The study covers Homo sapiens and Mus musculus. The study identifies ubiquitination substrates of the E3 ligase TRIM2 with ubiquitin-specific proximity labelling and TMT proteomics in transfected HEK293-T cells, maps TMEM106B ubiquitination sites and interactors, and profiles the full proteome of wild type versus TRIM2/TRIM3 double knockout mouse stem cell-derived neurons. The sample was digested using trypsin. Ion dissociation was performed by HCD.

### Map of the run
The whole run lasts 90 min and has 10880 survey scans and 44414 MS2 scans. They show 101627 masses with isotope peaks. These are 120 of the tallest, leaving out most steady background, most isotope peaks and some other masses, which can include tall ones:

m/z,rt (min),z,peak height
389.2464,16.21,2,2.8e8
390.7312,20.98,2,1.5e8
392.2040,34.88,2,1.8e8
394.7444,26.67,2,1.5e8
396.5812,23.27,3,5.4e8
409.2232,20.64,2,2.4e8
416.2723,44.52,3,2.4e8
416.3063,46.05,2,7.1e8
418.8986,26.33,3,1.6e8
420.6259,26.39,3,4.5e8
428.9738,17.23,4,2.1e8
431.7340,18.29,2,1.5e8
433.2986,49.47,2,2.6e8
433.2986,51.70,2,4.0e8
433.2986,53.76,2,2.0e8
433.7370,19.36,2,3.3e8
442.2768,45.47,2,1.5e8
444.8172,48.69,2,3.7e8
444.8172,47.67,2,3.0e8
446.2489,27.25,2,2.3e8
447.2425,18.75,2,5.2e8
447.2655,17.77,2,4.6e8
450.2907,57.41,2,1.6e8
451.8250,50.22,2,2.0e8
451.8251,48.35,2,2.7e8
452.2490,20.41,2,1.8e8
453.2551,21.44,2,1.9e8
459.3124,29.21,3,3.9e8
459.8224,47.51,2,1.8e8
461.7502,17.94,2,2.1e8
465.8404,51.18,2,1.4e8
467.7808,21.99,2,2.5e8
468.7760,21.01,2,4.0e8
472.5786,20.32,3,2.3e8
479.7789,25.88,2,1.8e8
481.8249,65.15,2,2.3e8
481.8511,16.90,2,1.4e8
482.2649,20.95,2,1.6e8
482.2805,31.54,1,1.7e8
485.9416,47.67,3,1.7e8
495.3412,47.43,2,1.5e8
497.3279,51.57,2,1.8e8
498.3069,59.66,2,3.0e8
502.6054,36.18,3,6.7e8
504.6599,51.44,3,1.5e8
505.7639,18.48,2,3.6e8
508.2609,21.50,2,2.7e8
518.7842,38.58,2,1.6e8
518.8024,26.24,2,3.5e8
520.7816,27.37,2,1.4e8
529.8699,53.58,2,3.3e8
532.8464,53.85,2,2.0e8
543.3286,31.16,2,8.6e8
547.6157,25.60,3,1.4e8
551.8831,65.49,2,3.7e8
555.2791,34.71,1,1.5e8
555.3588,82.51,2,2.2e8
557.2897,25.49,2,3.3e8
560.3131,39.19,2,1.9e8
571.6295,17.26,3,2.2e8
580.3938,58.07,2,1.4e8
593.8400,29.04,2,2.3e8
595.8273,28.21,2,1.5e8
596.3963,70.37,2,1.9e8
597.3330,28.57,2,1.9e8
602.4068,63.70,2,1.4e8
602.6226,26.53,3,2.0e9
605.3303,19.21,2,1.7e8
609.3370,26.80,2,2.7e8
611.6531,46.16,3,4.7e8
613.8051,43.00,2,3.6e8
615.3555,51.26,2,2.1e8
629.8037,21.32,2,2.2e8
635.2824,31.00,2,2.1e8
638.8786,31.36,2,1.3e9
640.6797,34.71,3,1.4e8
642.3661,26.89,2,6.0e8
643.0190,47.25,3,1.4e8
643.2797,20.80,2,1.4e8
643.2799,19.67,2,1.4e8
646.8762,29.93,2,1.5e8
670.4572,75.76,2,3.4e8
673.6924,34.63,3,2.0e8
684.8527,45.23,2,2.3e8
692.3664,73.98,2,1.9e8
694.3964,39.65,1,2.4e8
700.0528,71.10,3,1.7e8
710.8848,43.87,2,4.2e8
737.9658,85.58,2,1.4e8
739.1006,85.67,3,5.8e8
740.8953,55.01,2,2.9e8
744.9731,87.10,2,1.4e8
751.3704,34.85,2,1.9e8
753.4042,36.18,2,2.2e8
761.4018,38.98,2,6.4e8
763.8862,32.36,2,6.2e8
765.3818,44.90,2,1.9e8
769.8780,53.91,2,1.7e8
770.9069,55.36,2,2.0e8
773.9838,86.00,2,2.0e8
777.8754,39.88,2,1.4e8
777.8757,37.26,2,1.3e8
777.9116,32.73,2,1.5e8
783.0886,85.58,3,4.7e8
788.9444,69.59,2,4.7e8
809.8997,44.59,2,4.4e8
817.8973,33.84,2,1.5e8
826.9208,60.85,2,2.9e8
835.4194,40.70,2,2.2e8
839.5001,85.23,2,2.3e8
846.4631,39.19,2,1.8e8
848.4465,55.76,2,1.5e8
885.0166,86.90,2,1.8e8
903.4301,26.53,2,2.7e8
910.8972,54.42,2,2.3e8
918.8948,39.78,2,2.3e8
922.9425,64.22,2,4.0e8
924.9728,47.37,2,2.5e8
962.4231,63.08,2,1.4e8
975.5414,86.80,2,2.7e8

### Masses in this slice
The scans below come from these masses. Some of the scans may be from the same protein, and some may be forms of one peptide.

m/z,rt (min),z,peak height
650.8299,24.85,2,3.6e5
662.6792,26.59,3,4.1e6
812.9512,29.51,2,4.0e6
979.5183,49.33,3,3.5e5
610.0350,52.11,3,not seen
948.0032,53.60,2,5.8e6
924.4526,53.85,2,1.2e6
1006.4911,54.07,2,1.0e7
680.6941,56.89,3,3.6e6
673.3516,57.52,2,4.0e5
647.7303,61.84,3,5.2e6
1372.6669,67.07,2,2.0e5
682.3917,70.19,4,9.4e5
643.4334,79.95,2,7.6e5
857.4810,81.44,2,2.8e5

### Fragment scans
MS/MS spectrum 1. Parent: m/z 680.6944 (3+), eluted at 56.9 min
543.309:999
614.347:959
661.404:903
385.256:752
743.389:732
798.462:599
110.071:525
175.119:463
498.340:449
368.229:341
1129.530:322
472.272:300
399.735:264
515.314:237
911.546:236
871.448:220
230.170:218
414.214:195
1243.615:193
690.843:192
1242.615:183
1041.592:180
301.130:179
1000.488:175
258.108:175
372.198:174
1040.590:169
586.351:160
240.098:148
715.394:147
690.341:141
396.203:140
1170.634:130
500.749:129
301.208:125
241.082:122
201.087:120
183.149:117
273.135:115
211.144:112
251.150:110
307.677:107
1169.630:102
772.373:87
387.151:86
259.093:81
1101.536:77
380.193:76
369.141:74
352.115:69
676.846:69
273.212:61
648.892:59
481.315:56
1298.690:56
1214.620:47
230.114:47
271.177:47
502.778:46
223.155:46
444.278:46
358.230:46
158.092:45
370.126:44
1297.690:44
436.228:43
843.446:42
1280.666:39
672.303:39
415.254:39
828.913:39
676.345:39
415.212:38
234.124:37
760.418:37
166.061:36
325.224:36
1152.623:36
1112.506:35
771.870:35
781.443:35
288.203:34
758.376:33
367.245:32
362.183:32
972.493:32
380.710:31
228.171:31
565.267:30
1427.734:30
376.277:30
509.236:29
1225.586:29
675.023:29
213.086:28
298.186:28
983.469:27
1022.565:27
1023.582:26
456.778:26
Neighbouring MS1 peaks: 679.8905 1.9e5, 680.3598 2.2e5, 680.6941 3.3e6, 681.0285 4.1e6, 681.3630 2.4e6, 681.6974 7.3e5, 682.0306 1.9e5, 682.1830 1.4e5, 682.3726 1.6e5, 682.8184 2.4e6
Fragment ions: {"175.119": "y1", "288.203": "y2", "385.256": "y3", "498.340": "y4", "661.404": "y5", "798.462": "y6", "399.735": "y6++", "911.546": "y7", "1040.590": "y8", "1169.630": "y9", "1297.690": "y10", "301.208": "b1", "358.230": "b2", "415.254": "b3", "472.272": "b4", "543.309": "b5", "614.347": "b6", "743.389": "b7", "871.448": "b8", "1000.488": "b9", "1129.530": "b10", "1242.615": "b11", "690.341": "b12++", "771.870": "b13++", "158.092": "y1-NH3", "271.177": "y2-NH3", "367.245": "y3-H2O", "368.229": "y3-NH3", "481.315": "y4-NH3", "781.443": "y6-NH3", "1280.666": "y10-NH3", "983.469": "b9-NH3", "1112.506": "b10-NH3", "1225.586": "b11-NH3", "273.212": "a1", "444.278": "a4", "515.314": "a5", "586.351": "a6", "715.394": "a7", "972.493": "a9", "1101.536": "a10", "1214.620": "a11", "675.023": "precursor-NH3+++", "183.149": "internal-IP-CO", "201.087": "internal-AE", "211.144": "internal-IP", "223.155": "internal-LH-CO", "230.114": "internal-EQ-CO", "240.098": "internal-EQ-H2O", "241.082": "internal-EE-H2O", "251.150": "internal-LH", "258.108": "internal-EQ", "259.093": "internal-EE", "273.135": "internal-HY-CO", "301.130": "internal-HY", "362.183": "internal-ELH-H2O", "369.141": "internal-EQE-H2O", "380.193": "internal-ELH", "387.151": "internal-EQE", "414.214": "internal-LHY", "509.236": "internal-EELH", "110.071": "imm(H)", "230.170": "cleaved tag", "690.843": "b12++ M+1", "1041.592": "y8 M+1", "1170.634": "y9 M+1", "1243.615": "b11 M+1", "1298.690": "y10 M+1"}
Possible sequences:
1. [TMT6plex]-AGGGAAEQEELHYIPIR	secure, 99%
From: Serine/threonine-protein kinase Nek9 (Nek9, Q8K1R7)

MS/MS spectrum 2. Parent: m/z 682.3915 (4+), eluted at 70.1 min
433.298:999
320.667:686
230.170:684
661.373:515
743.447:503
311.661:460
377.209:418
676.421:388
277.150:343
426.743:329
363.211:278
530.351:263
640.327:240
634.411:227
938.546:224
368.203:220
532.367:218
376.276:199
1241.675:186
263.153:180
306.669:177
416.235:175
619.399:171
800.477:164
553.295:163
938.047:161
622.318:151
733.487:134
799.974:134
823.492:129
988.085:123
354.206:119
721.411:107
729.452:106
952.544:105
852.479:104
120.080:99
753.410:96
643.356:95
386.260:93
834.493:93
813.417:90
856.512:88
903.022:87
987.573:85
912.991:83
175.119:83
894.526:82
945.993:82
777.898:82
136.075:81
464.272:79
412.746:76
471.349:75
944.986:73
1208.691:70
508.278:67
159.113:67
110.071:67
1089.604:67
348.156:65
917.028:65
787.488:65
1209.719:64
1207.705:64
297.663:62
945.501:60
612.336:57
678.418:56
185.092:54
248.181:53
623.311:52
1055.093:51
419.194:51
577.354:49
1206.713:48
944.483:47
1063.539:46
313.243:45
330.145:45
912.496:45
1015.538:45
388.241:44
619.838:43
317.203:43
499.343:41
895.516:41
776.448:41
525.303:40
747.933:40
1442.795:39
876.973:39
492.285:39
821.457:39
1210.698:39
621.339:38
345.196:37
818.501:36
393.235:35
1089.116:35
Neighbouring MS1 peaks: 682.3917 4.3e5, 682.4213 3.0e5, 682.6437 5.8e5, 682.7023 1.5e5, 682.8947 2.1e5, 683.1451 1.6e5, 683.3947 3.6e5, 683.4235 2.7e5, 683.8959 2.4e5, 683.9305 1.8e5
Fragment ions: {"376.276": "y1", "433.298": "y2", "532.367": "y3", "619.399": "y4", "676.421": "y5", "823.492": "y6", "894.526": "y7", "1241.675": "y10", "621.339": "y10++", "799.974": "y11++", "856.512": "y12++", "938.047": "y13++", "987.573": "y14++", "416.235": "b2", "553.295": "b3", "277.150": "b3++", "640.327": "b4", "320.667": "b4++", "753.410": "b5", "377.209": "b5++", "852.479": "b6", "426.743": "b6++", "1015.538": "b7", "508.278": "b7++", "743.447": "b9++", "917.028": "b12++", "952.544": "b13++", "612.336": "y10-H2O++", "622.318": "b4-H2O", "311.661": "b4-H2O++", "368.203": "b5-H2O++", "388.241": "a2", "525.303": "a3", "185.092": "internal-PS", "330.145": "internal-PSY-H2O", "348.156": "internal-PSY", "419.194": "internal-PSYA", "471.349": "internal-LK[TMT6plex]", "634.411": "internal-YLK[TMT6plex]", "733.487": "internal-VYLK[TMT6plex]", "110.071": "imm(H)", "120.080": "imm(F)", "136.075": "imm(Y)", "230.170": "cleaved tag", "800.477": "y11++ M+1", "938.546": "y13++ M+1"}
Possible sequences:
1. [TMT6plex]-GEHSIVYLK[TMT6plex]PSYAFGSVGK[TMT6plex]	secure, 99%
From: Peptidyl-prolyl cis-trans isomerase FKBP4 (Fkbp4, P30416)

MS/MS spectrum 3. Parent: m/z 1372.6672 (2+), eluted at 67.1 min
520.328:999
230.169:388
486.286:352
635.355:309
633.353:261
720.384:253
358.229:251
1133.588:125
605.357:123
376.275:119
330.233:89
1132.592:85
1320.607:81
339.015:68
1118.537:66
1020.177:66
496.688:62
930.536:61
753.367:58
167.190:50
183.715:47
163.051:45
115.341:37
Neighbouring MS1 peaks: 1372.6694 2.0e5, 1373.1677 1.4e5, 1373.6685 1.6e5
Fragment ions: {"376.275": "y1", "520.328": "y3", "635.355": "y4", "358.229": "b1", "486.286": "b2", "633.353": "b3", "720.384": "b4", "1118.537": "y8-NH3", "330.233": "a1", "605.357": "a3", "230.169": "cleaved tag"}
Possible sequences:
1. [TMT6plex]-QQFSPLSDYEGQEEELN[Deamidated]GSK[TMT6plex]	favoured, 80%
From: Protein TASOR (Tasor, Q69ZR9), if the peptide is right

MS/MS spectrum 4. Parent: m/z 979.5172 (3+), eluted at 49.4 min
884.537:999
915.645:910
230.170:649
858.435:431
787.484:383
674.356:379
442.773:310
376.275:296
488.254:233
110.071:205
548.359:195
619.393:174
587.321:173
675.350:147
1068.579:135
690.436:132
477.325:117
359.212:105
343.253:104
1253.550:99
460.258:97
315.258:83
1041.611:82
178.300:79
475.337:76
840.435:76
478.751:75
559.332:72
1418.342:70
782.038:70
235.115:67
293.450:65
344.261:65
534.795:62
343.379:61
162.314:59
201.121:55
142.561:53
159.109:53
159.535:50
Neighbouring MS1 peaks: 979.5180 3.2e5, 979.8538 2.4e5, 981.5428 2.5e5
Fragment ions: {"376.275": "y1", "477.325": "y2", "548.359": "y3", "619.393": "y4", "690.436": "y5", "787.484": "y6", "884.537": "y7", "442.773": "y7++", "359.212": "b1", "488.254": "b2", "587.321": "b3", "674.356": "b4", "858.435": "b6", "1068.579": "b8", "840.435": "b6-H2O", "460.258": "a2", "559.332": "a3", "201.121": "internal-LS", "110.071": "imm(H)", "230.170": "cleaved tag"}
Possible sequences:
1. [TMT6plex]-EEVSPSPLSSSTVEGAQHPPAAATK[TMT6plex] selected as M+1	secure, 98%
From: Synergin gamma (Synrg, Q5SV85)

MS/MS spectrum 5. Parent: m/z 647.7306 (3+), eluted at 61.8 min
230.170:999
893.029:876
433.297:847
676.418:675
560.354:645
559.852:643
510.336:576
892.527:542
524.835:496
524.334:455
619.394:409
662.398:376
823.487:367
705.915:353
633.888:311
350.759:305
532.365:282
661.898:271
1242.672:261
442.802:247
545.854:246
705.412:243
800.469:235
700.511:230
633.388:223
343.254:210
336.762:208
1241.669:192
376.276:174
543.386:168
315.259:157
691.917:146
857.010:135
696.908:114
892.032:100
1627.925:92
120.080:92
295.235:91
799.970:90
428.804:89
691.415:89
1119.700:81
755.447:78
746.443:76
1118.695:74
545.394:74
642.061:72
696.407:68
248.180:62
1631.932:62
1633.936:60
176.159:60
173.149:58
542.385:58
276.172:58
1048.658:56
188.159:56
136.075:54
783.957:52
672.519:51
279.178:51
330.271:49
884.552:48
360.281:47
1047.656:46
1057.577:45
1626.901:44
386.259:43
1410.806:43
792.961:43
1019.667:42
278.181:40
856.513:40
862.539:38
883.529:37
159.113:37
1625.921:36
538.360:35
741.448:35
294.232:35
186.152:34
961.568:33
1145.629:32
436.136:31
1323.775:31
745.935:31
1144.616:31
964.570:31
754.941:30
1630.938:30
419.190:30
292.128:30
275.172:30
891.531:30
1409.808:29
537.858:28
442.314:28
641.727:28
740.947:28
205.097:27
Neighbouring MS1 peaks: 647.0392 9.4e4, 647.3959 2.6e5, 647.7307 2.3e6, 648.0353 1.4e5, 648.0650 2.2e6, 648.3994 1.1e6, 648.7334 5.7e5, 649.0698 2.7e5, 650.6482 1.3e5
Relative to scan 2, this peptide measures about 785.37 Da lighter. Shared peaks include that scan's y1, y2, y3, y4, y5, y6, y10 and y11++. Shifted by that mass, divided by the ion's charge: that scan's b9++ to 350.759 (b2++ here), b12++ to 524.334 (b5++ here), b13++ to 559.852 (b6++ here).
Fragment ions: {"376.276": "y1", "433.297": "y2", "532.365": "y3", "619.394": "y4", "676.418": "y5", "823.487": "y6", "1057.577": "y8", "1144.616": "y9", "1241.669": "y10", "799.970": "y11++", "343.254": "b1", "700.511": "b2", "350.759": "b2++", "442.802": "b4++", "1047.656": "b5", "524.334": "b5++", "1118.695": "b6", "559.852": "b6++", "633.388": "b7++", "661.898": "b8++", "1409.808": "b9", "705.412": "b9++", "754.941": "b10++", "696.407": "b9-H2O++", "745.935": "b10-H2O++", "315.259": "a1", "672.519": "a2", "1019.667": "a5", "641.727": "precursor-H2O+++", "642.061": "precursor-NH3+++", "205.097": "internal-FG", "292.128": "internal-FGS", "419.190": "internal-PSYA", "120.080": "imm(F)", "136.075": "imm(Y)", "230.170": "cleaved tag", "524.835": "b5++ M+1", "560.354": "b6++ M+1", "633.888": "b7++ M+1", "662.398": "b8++ M+1", "696.908": "b9-H2O++ M+1", "705.915": "b9++ M+1", "1048.658": "b5 M+1", "1119.700": "b6 M+1", "1145.629": "y9 M+1", "1242.672": "y10 M+1", "1410.806": "b9 M+1"}
Possible sequences:
1. [TMT6plex]-LK[TMT6plex]PSYAFGSVGK[TMT6plex]	secure, 99%
From: Peptidyl-prolyl cis-trans isomerase FKBP4 (Fkbp4, P30416)

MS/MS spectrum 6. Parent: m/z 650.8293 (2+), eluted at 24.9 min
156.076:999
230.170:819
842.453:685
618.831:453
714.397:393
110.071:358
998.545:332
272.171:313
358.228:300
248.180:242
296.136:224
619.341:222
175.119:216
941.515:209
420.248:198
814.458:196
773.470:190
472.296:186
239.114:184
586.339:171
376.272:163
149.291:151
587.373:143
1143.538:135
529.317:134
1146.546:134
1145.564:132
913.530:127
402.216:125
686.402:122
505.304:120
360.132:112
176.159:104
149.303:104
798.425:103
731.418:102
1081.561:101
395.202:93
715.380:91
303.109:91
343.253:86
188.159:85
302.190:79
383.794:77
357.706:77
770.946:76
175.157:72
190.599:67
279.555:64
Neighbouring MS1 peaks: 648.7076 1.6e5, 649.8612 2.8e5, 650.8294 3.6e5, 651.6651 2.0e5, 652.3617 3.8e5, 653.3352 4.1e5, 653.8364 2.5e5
Fragment ions: {"156.076": "y1", "303.109": "y2", "360.132": "y3", "343.253": "b1", "472.296": "b2", "529.317": "b3", "586.339": "b4", "714.397": "b5", "842.453": "b6", "941.515": "b7", "998.545": "b8", "239.114": "y2-CH4SO", "296.136": "y3-CH4SO", "395.202": "y4-CH4SO", "686.402": "a5", "814.458": "a6", "913.530": "a7", "618.831": "precursor-CH4SO++", "110.071": "imm(H)", "230.170": "cleaved tag"}
Possible sequences:
1. [TMT6plex]-LEGGQQVGM[Oxidation]H	secure, 99%
From: Serine/threonine-protein kinase Nek9 (Nek9, Q8K1R7)

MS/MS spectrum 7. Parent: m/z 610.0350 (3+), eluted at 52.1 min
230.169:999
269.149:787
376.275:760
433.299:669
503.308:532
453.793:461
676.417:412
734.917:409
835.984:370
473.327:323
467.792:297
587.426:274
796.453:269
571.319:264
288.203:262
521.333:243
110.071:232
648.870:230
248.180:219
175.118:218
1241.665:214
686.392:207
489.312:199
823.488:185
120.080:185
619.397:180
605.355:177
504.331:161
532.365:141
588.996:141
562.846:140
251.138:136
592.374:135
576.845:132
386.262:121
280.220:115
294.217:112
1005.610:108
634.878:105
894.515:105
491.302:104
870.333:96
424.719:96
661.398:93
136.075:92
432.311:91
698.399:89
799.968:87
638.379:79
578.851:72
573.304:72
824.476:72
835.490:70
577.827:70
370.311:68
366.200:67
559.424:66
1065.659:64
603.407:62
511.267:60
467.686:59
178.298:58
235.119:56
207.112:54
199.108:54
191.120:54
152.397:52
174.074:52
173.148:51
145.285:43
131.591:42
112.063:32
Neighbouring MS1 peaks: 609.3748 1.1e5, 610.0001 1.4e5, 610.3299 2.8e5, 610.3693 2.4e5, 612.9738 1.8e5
Relative to scan 5, the neutral mass is about 113.09 Da lighter. The peaks in common include scan 5's y1, y2, y3, y4, y5, y6 and y10. Moved by the same mass, divided by the ion's charge: that scan's b2 to 587.426 (b1 here), b2++ to 294.217 (b1++ here), b4++ to 386.262 (b3++ here), b5++ to 467.792 (b4++ here), b6 to 1005.610 (b5 here).
Fragment ions: {"376.275": "y1", "433.299": "y2", "532.365": "y3", "619.397": "y4", "676.417": "y5", "823.488": "y6", "894.515": "y7", "1241.665": "y10", "587.426": "b1", "294.217": "b1++", "386.262": "b3++", "467.792": "b4++", "1005.610": "b5", "503.308": "b5++", "576.845": "b6++", "605.355": "b7++", "648.870": "b8++", "698.399": "b9++", "120.080": "imm(F)", "136.075": "imm(Y)", "230.169": "cleaved tag"}
Possible sequences:
1. [TMT6plex]-K[TMT6plex]PSYAFGSVGK[TMT6plex]	secure, 99%
From: Peptidyl-prolyl cis-trans isomerase FKBP4 (Fkbp4, P30416)

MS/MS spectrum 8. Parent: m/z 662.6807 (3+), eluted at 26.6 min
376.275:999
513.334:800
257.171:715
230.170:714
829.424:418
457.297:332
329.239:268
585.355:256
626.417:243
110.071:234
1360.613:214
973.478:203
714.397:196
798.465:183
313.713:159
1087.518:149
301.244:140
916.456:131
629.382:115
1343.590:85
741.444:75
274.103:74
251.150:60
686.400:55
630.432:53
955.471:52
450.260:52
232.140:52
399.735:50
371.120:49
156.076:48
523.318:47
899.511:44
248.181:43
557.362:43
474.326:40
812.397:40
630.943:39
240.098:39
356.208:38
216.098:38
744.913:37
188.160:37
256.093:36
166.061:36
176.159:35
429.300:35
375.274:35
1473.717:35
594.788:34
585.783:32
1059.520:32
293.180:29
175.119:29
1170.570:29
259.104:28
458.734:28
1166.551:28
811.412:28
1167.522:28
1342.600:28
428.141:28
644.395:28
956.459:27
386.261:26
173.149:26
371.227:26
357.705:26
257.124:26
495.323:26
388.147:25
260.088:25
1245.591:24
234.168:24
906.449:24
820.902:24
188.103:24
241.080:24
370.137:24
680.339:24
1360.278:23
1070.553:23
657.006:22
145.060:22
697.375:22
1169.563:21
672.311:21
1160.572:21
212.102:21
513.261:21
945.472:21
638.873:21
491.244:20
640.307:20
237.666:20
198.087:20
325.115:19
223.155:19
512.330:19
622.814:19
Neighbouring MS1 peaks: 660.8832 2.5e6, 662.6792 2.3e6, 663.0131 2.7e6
Fragment ions: {"376.275": "y1", "513.334": "y2", "257.171": "y2++", "626.417": "y3", "313.713": "y3++", "741.444": "y4", "371.227": "y4++", "798.465": "y5", "399.735": "y5++", "899.511": "y6", "450.260": "y6++", "329.239": "b1", "457.297": "b2", "585.355": "b3", "714.397": "b4", "829.424": "b5", "916.456": "b6", "973.478": "b7", "1087.518": "b8", "1245.591": "b10", "1360.613": "b11", "495.323": "y2-H2O", "697.375": "b4-NH3", "811.412": "b5-H2O", "812.397": "b5-NH3", "955.471": "b7-H2O", "956.459": "b7-NH3", "1342.600": "b11-H2O", "1343.590": "b11-NH3", "301.244": "a1", "429.300": "a2", "557.362": "a3", "686.400": "a4", "1059.520": "a8", "657.006": "precursor-NH3+++", "145.060": "internal-SG", "188.103": "internal-NT-CO", "198.087": "internal-NT-H2O", "216.098": "internal-NT", "223.155": "internal-IH-CO", "251.150": "internal-IH", "256.093": "internal-TGD-H2O", "257.124": "internal-QQ", "259.104": "internal-SGN", "260.088": "internal-DSG", "274.103": "internal-TGD", "388.147": "internal-NTGD", "110.071": "imm(H)", "230.170": "cleaved tag"}
Possible sequences:
1. [TMT6plex]-VQQEDSGNTGDIHK[TMT6plex]	secure, 99%
From: Protein TASOR (Tasor, Q69ZR9)

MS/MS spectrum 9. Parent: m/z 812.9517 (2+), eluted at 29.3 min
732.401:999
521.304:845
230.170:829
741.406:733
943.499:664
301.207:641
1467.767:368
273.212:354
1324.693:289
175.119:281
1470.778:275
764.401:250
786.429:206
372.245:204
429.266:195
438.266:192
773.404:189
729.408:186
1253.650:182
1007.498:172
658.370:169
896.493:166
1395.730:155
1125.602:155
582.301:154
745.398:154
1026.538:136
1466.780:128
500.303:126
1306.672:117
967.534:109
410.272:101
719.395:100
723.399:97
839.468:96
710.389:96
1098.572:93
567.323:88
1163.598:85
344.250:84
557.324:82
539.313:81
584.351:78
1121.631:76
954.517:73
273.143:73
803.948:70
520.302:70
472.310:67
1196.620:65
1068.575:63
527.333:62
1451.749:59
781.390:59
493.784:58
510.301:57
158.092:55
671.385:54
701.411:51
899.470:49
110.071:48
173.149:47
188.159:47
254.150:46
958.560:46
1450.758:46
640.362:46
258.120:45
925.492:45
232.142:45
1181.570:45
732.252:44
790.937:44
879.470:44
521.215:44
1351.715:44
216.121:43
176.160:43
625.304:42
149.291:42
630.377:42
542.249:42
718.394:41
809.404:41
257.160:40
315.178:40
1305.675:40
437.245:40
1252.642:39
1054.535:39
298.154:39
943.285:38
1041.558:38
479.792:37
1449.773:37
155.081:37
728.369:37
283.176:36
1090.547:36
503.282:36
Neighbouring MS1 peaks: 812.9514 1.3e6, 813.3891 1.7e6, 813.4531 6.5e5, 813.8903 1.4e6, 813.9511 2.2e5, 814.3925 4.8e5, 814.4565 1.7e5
Fragment ions: {"175.119": "y1", "527.333": "y5", "584.351": "y6", "671.385": "y7", "839.468": "y9", "896.493": "y10", "967.534": "y11", "1068.575": "y12", "1125.602": "y13", "1253.650": "y15", "1324.693": "y16", "301.207": "b1", "372.245": "b2", "429.266": "b3", "500.303": "b4", "557.324": "b5", "658.370": "b6", "729.408": "b7", "786.429": "b8", "954.517": "b10", "1041.558": "b11", "1098.572": "b12", "1252.642": "b14", "1351.715": "b15", "158.092": "y1-NH3", "257.160": "y2-NH3", "510.301": "y5-NH3", "567.323": "y6-NH3", "879.470": "y10-NH3", "1306.672": "y16-H2O", "539.313": "b5-H2O", "640.362": "b6-H2O", "273.212": "a1", "344.250": "a2", "472.310": "a4", "630.377": "a6", "701.411": "a7", "803.948": "precursor-H2O++", "254.150": "internal-PGV", "230.170": "cleaved tag"}
Possible sequences:
1. [TMT6plex]-AAGAGTAGPASGPGVVR	secure, 99%
From: Telomeric repeat-binding factor 2 (Terf2, O35144)

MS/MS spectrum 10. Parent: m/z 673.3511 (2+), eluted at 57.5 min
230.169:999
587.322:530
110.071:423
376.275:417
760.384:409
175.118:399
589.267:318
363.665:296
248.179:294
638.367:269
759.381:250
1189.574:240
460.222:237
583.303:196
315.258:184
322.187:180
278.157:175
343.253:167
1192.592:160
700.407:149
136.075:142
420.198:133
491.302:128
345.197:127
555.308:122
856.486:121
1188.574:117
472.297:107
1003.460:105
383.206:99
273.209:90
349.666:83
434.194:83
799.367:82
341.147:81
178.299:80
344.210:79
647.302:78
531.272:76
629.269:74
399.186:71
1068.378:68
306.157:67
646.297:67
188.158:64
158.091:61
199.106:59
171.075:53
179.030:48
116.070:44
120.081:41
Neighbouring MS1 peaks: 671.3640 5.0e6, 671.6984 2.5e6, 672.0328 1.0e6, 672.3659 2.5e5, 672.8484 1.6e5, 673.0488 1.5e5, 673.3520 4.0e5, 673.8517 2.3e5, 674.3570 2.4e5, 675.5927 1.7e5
Fragment ions: {"175.118": "y1", "306.157": "y2", "420.198": "y3", "646.297": "y5", "759.381": "y6", "1003.460": "y8", "343.253": "b1", "472.297": "b2", "587.322": "b3", "700.407": "b4", "158.091": "y1-NH3", "629.269": "y5-NH3", "315.258": "a1", "341.147": "internal-PEN", "230.169": "cleaved tag"}
Possible sequences:
1. [TMT6plex]-LEDLPENMR	secure, 99%
From: Protein TASOR (Tasor, Q69ZR9)

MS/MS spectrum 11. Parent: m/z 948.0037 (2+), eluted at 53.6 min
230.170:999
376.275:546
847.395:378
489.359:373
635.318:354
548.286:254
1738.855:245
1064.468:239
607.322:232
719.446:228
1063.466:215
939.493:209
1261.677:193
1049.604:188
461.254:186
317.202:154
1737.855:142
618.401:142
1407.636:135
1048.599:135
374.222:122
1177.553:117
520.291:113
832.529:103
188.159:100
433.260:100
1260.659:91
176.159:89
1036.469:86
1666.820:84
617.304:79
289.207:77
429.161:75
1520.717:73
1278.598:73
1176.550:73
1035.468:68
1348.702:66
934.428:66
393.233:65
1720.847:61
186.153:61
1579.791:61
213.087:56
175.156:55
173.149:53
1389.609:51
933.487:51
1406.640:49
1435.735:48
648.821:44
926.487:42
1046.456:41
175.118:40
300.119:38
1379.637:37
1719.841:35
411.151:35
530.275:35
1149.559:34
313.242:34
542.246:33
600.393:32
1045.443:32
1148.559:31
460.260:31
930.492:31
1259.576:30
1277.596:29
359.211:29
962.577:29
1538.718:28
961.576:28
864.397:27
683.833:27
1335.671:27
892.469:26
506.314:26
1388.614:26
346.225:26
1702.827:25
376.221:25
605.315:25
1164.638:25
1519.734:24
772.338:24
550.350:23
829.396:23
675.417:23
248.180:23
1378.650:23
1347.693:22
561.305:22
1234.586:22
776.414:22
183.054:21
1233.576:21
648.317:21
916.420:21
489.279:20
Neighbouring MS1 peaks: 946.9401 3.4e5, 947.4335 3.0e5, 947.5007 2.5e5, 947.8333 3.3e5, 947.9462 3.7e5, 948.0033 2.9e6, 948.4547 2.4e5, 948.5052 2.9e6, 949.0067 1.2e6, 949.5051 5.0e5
Fragment ions: {"376.275": "y1", "489.359": "y2", "618.401": "y3", "719.446": "y4", "832.529": "y5", "961.576": "y6", "1048.599": "y7", "317.202": "b1", "374.222": "b2", "461.254": "b3", "548.286": "b4", "635.318": "b5", "847.395": "b7", "934.428": "b8", "1063.466": "b9", "1176.550": "b10", "1277.596": "b11", "1406.640": "b12", "1519.734": "b13", "600.393": "y3-H2O", "530.275": "b4-H2O", "617.304": "b5-H2O", "916.420": "b8-H2O", "1259.576": "b11-H2O", "289.207": "a1", "346.225": "a2", "433.260": "a3", "520.291": "a4", "607.322": "a5", "1035.468": "a9", "1148.559": "a10", "1378.650": "a12", "939.493": "precursor-NH3++", "213.087": "internal-PD", "300.119": "internal-SPD", "429.161": "internal-PDSE", "542.246": "internal-PDSEI", "230.170": "cleaved tag", "962.577": "y6 M+1", "1036.469": "a9 M+1", "1064.468": "b9 M+1", "1149.559": "a10 M+1"}
Possible sequences:
1. [TMT6plex]-SGSSSPDSEITELK[TMT6plex]	secure, 99%
From: CTP synthase 1 (Ctps1, P70698)

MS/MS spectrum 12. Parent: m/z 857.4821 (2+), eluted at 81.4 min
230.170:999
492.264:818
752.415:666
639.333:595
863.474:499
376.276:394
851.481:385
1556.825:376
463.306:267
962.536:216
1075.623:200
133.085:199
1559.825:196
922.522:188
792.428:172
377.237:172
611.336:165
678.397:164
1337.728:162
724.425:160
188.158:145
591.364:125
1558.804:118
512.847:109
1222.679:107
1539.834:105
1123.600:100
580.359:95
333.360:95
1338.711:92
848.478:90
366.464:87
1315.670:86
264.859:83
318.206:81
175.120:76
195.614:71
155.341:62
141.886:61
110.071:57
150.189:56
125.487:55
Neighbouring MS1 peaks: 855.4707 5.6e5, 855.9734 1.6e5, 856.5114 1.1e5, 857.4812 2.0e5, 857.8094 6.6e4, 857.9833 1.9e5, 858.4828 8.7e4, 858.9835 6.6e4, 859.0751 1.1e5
Fragment ions: {"376.276": "y1", "463.306": "y2", "591.364": "y3", "678.397": "y4", "792.428": "y5", "863.474": "y6", "962.536": "y7", "1075.623": "y8", "1222.679": "y9", "1337.728": "y10", "377.237": "b1", "492.264": "b2", "639.333": "b3", "752.415": "b4", "851.481": "b5", "922.522": "b6", "1123.600": "b8", "611.336": "a3", "724.425": "a4", "848.478": "precursor-H2O++", "230.170": "cleaved tag"}
Possible sequences:
1. [TMT6plex]-FDFLVANSQSK[TMT6plex]	secure, 99%
From: Synergin gamma (Synrg, Q5SV85)

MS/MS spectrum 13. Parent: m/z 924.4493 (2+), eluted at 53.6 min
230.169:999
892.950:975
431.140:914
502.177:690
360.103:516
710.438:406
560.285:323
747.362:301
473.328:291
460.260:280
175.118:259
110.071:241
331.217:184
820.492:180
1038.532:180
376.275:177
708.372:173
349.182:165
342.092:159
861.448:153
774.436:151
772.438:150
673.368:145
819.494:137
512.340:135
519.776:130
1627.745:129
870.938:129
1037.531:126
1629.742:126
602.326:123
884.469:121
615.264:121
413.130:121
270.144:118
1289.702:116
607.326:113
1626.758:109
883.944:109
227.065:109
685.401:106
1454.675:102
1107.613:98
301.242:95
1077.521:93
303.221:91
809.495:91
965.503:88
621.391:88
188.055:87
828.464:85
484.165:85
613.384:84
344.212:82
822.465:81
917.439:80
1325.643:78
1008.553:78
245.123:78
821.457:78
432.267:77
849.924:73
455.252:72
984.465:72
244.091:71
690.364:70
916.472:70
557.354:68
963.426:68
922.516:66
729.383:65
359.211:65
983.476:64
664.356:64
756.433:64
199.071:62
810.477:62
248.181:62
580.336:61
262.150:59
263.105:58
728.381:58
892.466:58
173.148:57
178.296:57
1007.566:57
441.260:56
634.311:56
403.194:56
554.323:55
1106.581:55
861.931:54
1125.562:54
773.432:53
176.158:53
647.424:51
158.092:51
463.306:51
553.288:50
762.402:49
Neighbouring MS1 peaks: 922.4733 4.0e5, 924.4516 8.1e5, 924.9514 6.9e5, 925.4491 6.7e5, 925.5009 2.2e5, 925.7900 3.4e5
Fragment ions: {"175.118": "y1", "262.150": "y2", "349.182": "y3", "331.217": "b1", "460.260": "b2", "607.326": "b3", "708.372": "b4", "821.457": "b5", "1037.531": "b7", "158.092": "y1-NH3", "245.123": "y2-NH3", "747.362": "y7-CH4SO", "690.364": "b4-H2O", "303.221": "a1", "432.267": "a2", "230.169": "cleaved tag", "822.465": "b5 M+1"}
Possible sequences:
1. [TMT6plex]-TEFTLTDSM[Oxidation]VESSR	probable, 90%
From: Telomeric repeat-binding factor 2 (Terf2, O35144)

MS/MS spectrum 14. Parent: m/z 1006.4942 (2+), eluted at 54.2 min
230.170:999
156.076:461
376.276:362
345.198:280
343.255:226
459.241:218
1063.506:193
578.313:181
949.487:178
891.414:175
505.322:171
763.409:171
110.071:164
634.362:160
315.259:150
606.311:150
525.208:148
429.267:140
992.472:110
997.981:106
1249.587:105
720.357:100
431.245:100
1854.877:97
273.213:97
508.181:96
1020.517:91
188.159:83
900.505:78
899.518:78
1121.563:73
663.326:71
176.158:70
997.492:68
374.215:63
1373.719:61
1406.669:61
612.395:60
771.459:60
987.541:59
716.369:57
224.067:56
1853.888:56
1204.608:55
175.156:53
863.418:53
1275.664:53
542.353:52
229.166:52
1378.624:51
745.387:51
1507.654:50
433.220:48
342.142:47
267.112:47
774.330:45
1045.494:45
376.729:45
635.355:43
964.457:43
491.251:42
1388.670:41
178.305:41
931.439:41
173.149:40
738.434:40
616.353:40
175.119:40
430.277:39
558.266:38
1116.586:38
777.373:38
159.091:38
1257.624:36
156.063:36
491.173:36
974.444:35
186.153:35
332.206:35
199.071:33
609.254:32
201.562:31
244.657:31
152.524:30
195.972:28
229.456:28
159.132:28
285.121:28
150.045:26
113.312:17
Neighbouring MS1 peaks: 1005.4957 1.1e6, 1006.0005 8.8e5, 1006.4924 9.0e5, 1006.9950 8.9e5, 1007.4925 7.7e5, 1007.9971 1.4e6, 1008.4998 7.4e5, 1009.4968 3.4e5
Fragment ions: {"376.276": "y1", "505.322": "y2", "634.362": "y3", "763.409": "y4", "949.487": "y5", "1020.517": "y6", "1121.563": "y7", "1406.669": "y11", "345.198": "b1", "459.241": "b2", "606.311": "b3", "663.326": "b4", "720.357": "b5", "777.373": "b6", "891.414": "b7", "992.472": "b8", "1063.506": "b9", "1249.587": "b10", "1378.624": "b11", "1507.654": "b12", "616.353": "y3-H2O", "745.387": "y4-H2O", "1388.670": "y11-H2O", "974.444": "b8-H2O", "1045.494": "b9-H2O", "431.245": "a2", "578.313": "a3", "863.418": "a7", "997.492": "precursor-H2O++", "997.981": "precursor-NH3++", "159.091": "imm(W)", "230.170": "cleaved tag"}
Possible sequences:
1. [TMT6plex]-DNFGGGNTAWEEEK[TMT6plex]	secure, 99%
From: Protein disulfide isomerase Creld1 (Creld1, Q91XD7)

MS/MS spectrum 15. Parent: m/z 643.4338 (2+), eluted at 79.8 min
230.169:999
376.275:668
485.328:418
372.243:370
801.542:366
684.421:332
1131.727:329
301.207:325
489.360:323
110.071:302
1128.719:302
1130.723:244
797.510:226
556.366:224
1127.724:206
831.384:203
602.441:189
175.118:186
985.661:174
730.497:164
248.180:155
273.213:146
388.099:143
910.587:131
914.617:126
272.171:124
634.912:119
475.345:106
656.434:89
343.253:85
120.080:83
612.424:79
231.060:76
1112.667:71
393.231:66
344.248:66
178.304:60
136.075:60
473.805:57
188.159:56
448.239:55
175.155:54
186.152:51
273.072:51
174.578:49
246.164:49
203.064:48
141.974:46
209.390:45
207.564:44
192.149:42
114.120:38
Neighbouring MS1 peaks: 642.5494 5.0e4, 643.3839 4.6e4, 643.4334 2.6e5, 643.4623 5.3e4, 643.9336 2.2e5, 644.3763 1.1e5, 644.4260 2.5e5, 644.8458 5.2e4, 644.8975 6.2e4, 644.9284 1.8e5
Fragment ions: {"376.275": "y1", "489.360": "y2", "602.441": "y3", "730.497": "y4", "801.542": "y5", "914.617": "y6", "985.661": "y7", "301.207": "b1", "372.243": "b2", "485.328": "b3", "556.366": "b4", "684.421": "b5", "797.510": "b6", "910.587": "b7", "273.213": "a1", "344.248": "a2", "634.912": "precursor-NH3++", "230.169": "cleaved tag"}
Possible sequences:
1. [TMT6plex]-AALAQLLK[TMT6plex]	secure, 99%
From: Leucine-rich repeat transmembrane protein FLRT2 (Flrt2, Q8BLU0)

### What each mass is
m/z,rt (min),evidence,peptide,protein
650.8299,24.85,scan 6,[TMT6plex]-LEGGQQVGM[Oxidation]H,Nek9
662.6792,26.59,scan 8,[TMT6plex]-VQQEDSGNTGDIHK[TMT6plex],Tasor
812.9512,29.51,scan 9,[TMT6plex]-AAGAGTAGPASGPGVVR,Terf2
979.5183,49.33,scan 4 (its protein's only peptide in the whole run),[TMT6plex]-EEVSPSPLSSSTVEGAQHPPAAATK[TMT6plex] selected as M+1,Synrg (rests on one peptide)
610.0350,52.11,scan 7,[TMT6plex]-K[TMT6plex]PSYAFGSVGK[TMT6plex],Fkbp4
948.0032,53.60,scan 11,[TMT6plex]-SGSSSPDSEITELK[TMT6plex],Ctps1
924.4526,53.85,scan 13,[TMT6plex]-TEFTLTDSM[Oxidation]VESSR,Terf2
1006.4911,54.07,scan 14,[TMT6plex]-DNFGGGNTAWEEEK[TMT6plex],Creld1
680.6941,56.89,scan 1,[TMT6plex]-AGGGAAEQEELHYIPIR,Nek9
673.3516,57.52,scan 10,[TMT6plex]-LEDLPENMR,Tasor
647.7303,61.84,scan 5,[TMT6plex]-LK[TMT6plex]PSYAFGSVGK[TMT6plex],Fkbp4
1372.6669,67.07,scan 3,[TMT6plex]-QQFSPLSDYEGQEEELN[Deamidated]GSK[TMT6plex] (uncertain),"Tasor, if the peptide is right"
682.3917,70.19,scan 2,[TMT6plex]-GEHSIVYLK[TMT6plex]PSYAFGSVGK[TMT6plex],Fkbp4
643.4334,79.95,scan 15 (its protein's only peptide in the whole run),[TMT6plex]-AALAQLLK[TMT6plex],Flrt2 (rests on one peptide)
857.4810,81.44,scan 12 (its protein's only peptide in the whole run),[TMT6plex]-FDFLVANSQSK[TMT6plex],Synrg (rests on one peptide)

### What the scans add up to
- Scans 1 and 6: 2 peptides of Serine/threonine-protein kinase Nek9 (Nek9, Q8K1R7). These scans cover residues 40-56 and 939-948 of its 984 residues.
- Scans 2, 5 and 7: 3 peptides of Peptidyl-prolyl cis-trans isomerase FKBP4 (Fkbp4, P30416). These scans cover residues 214-232 of its 458 residues.
- Scans 4 and 12: 2 peptides of Synergin gamma (Synrg, Q5SV85). These scans cover residues 712-736 and 1029-1039 of its 1306 residues.
- Scans 8 and 10: 2 peptides of Protein TASOR (Tasor, Q69ZR9). These scans cover residues 709-717 and 750-763 of its 1610 residues. Scan 3 may belong here too.
- Scans 9 and 13: 2 peptides of Telomeric repeat-binding factor 2 (Terf2, O35144). These scans cover residues 2-18 and 186-199 of its 541 residues.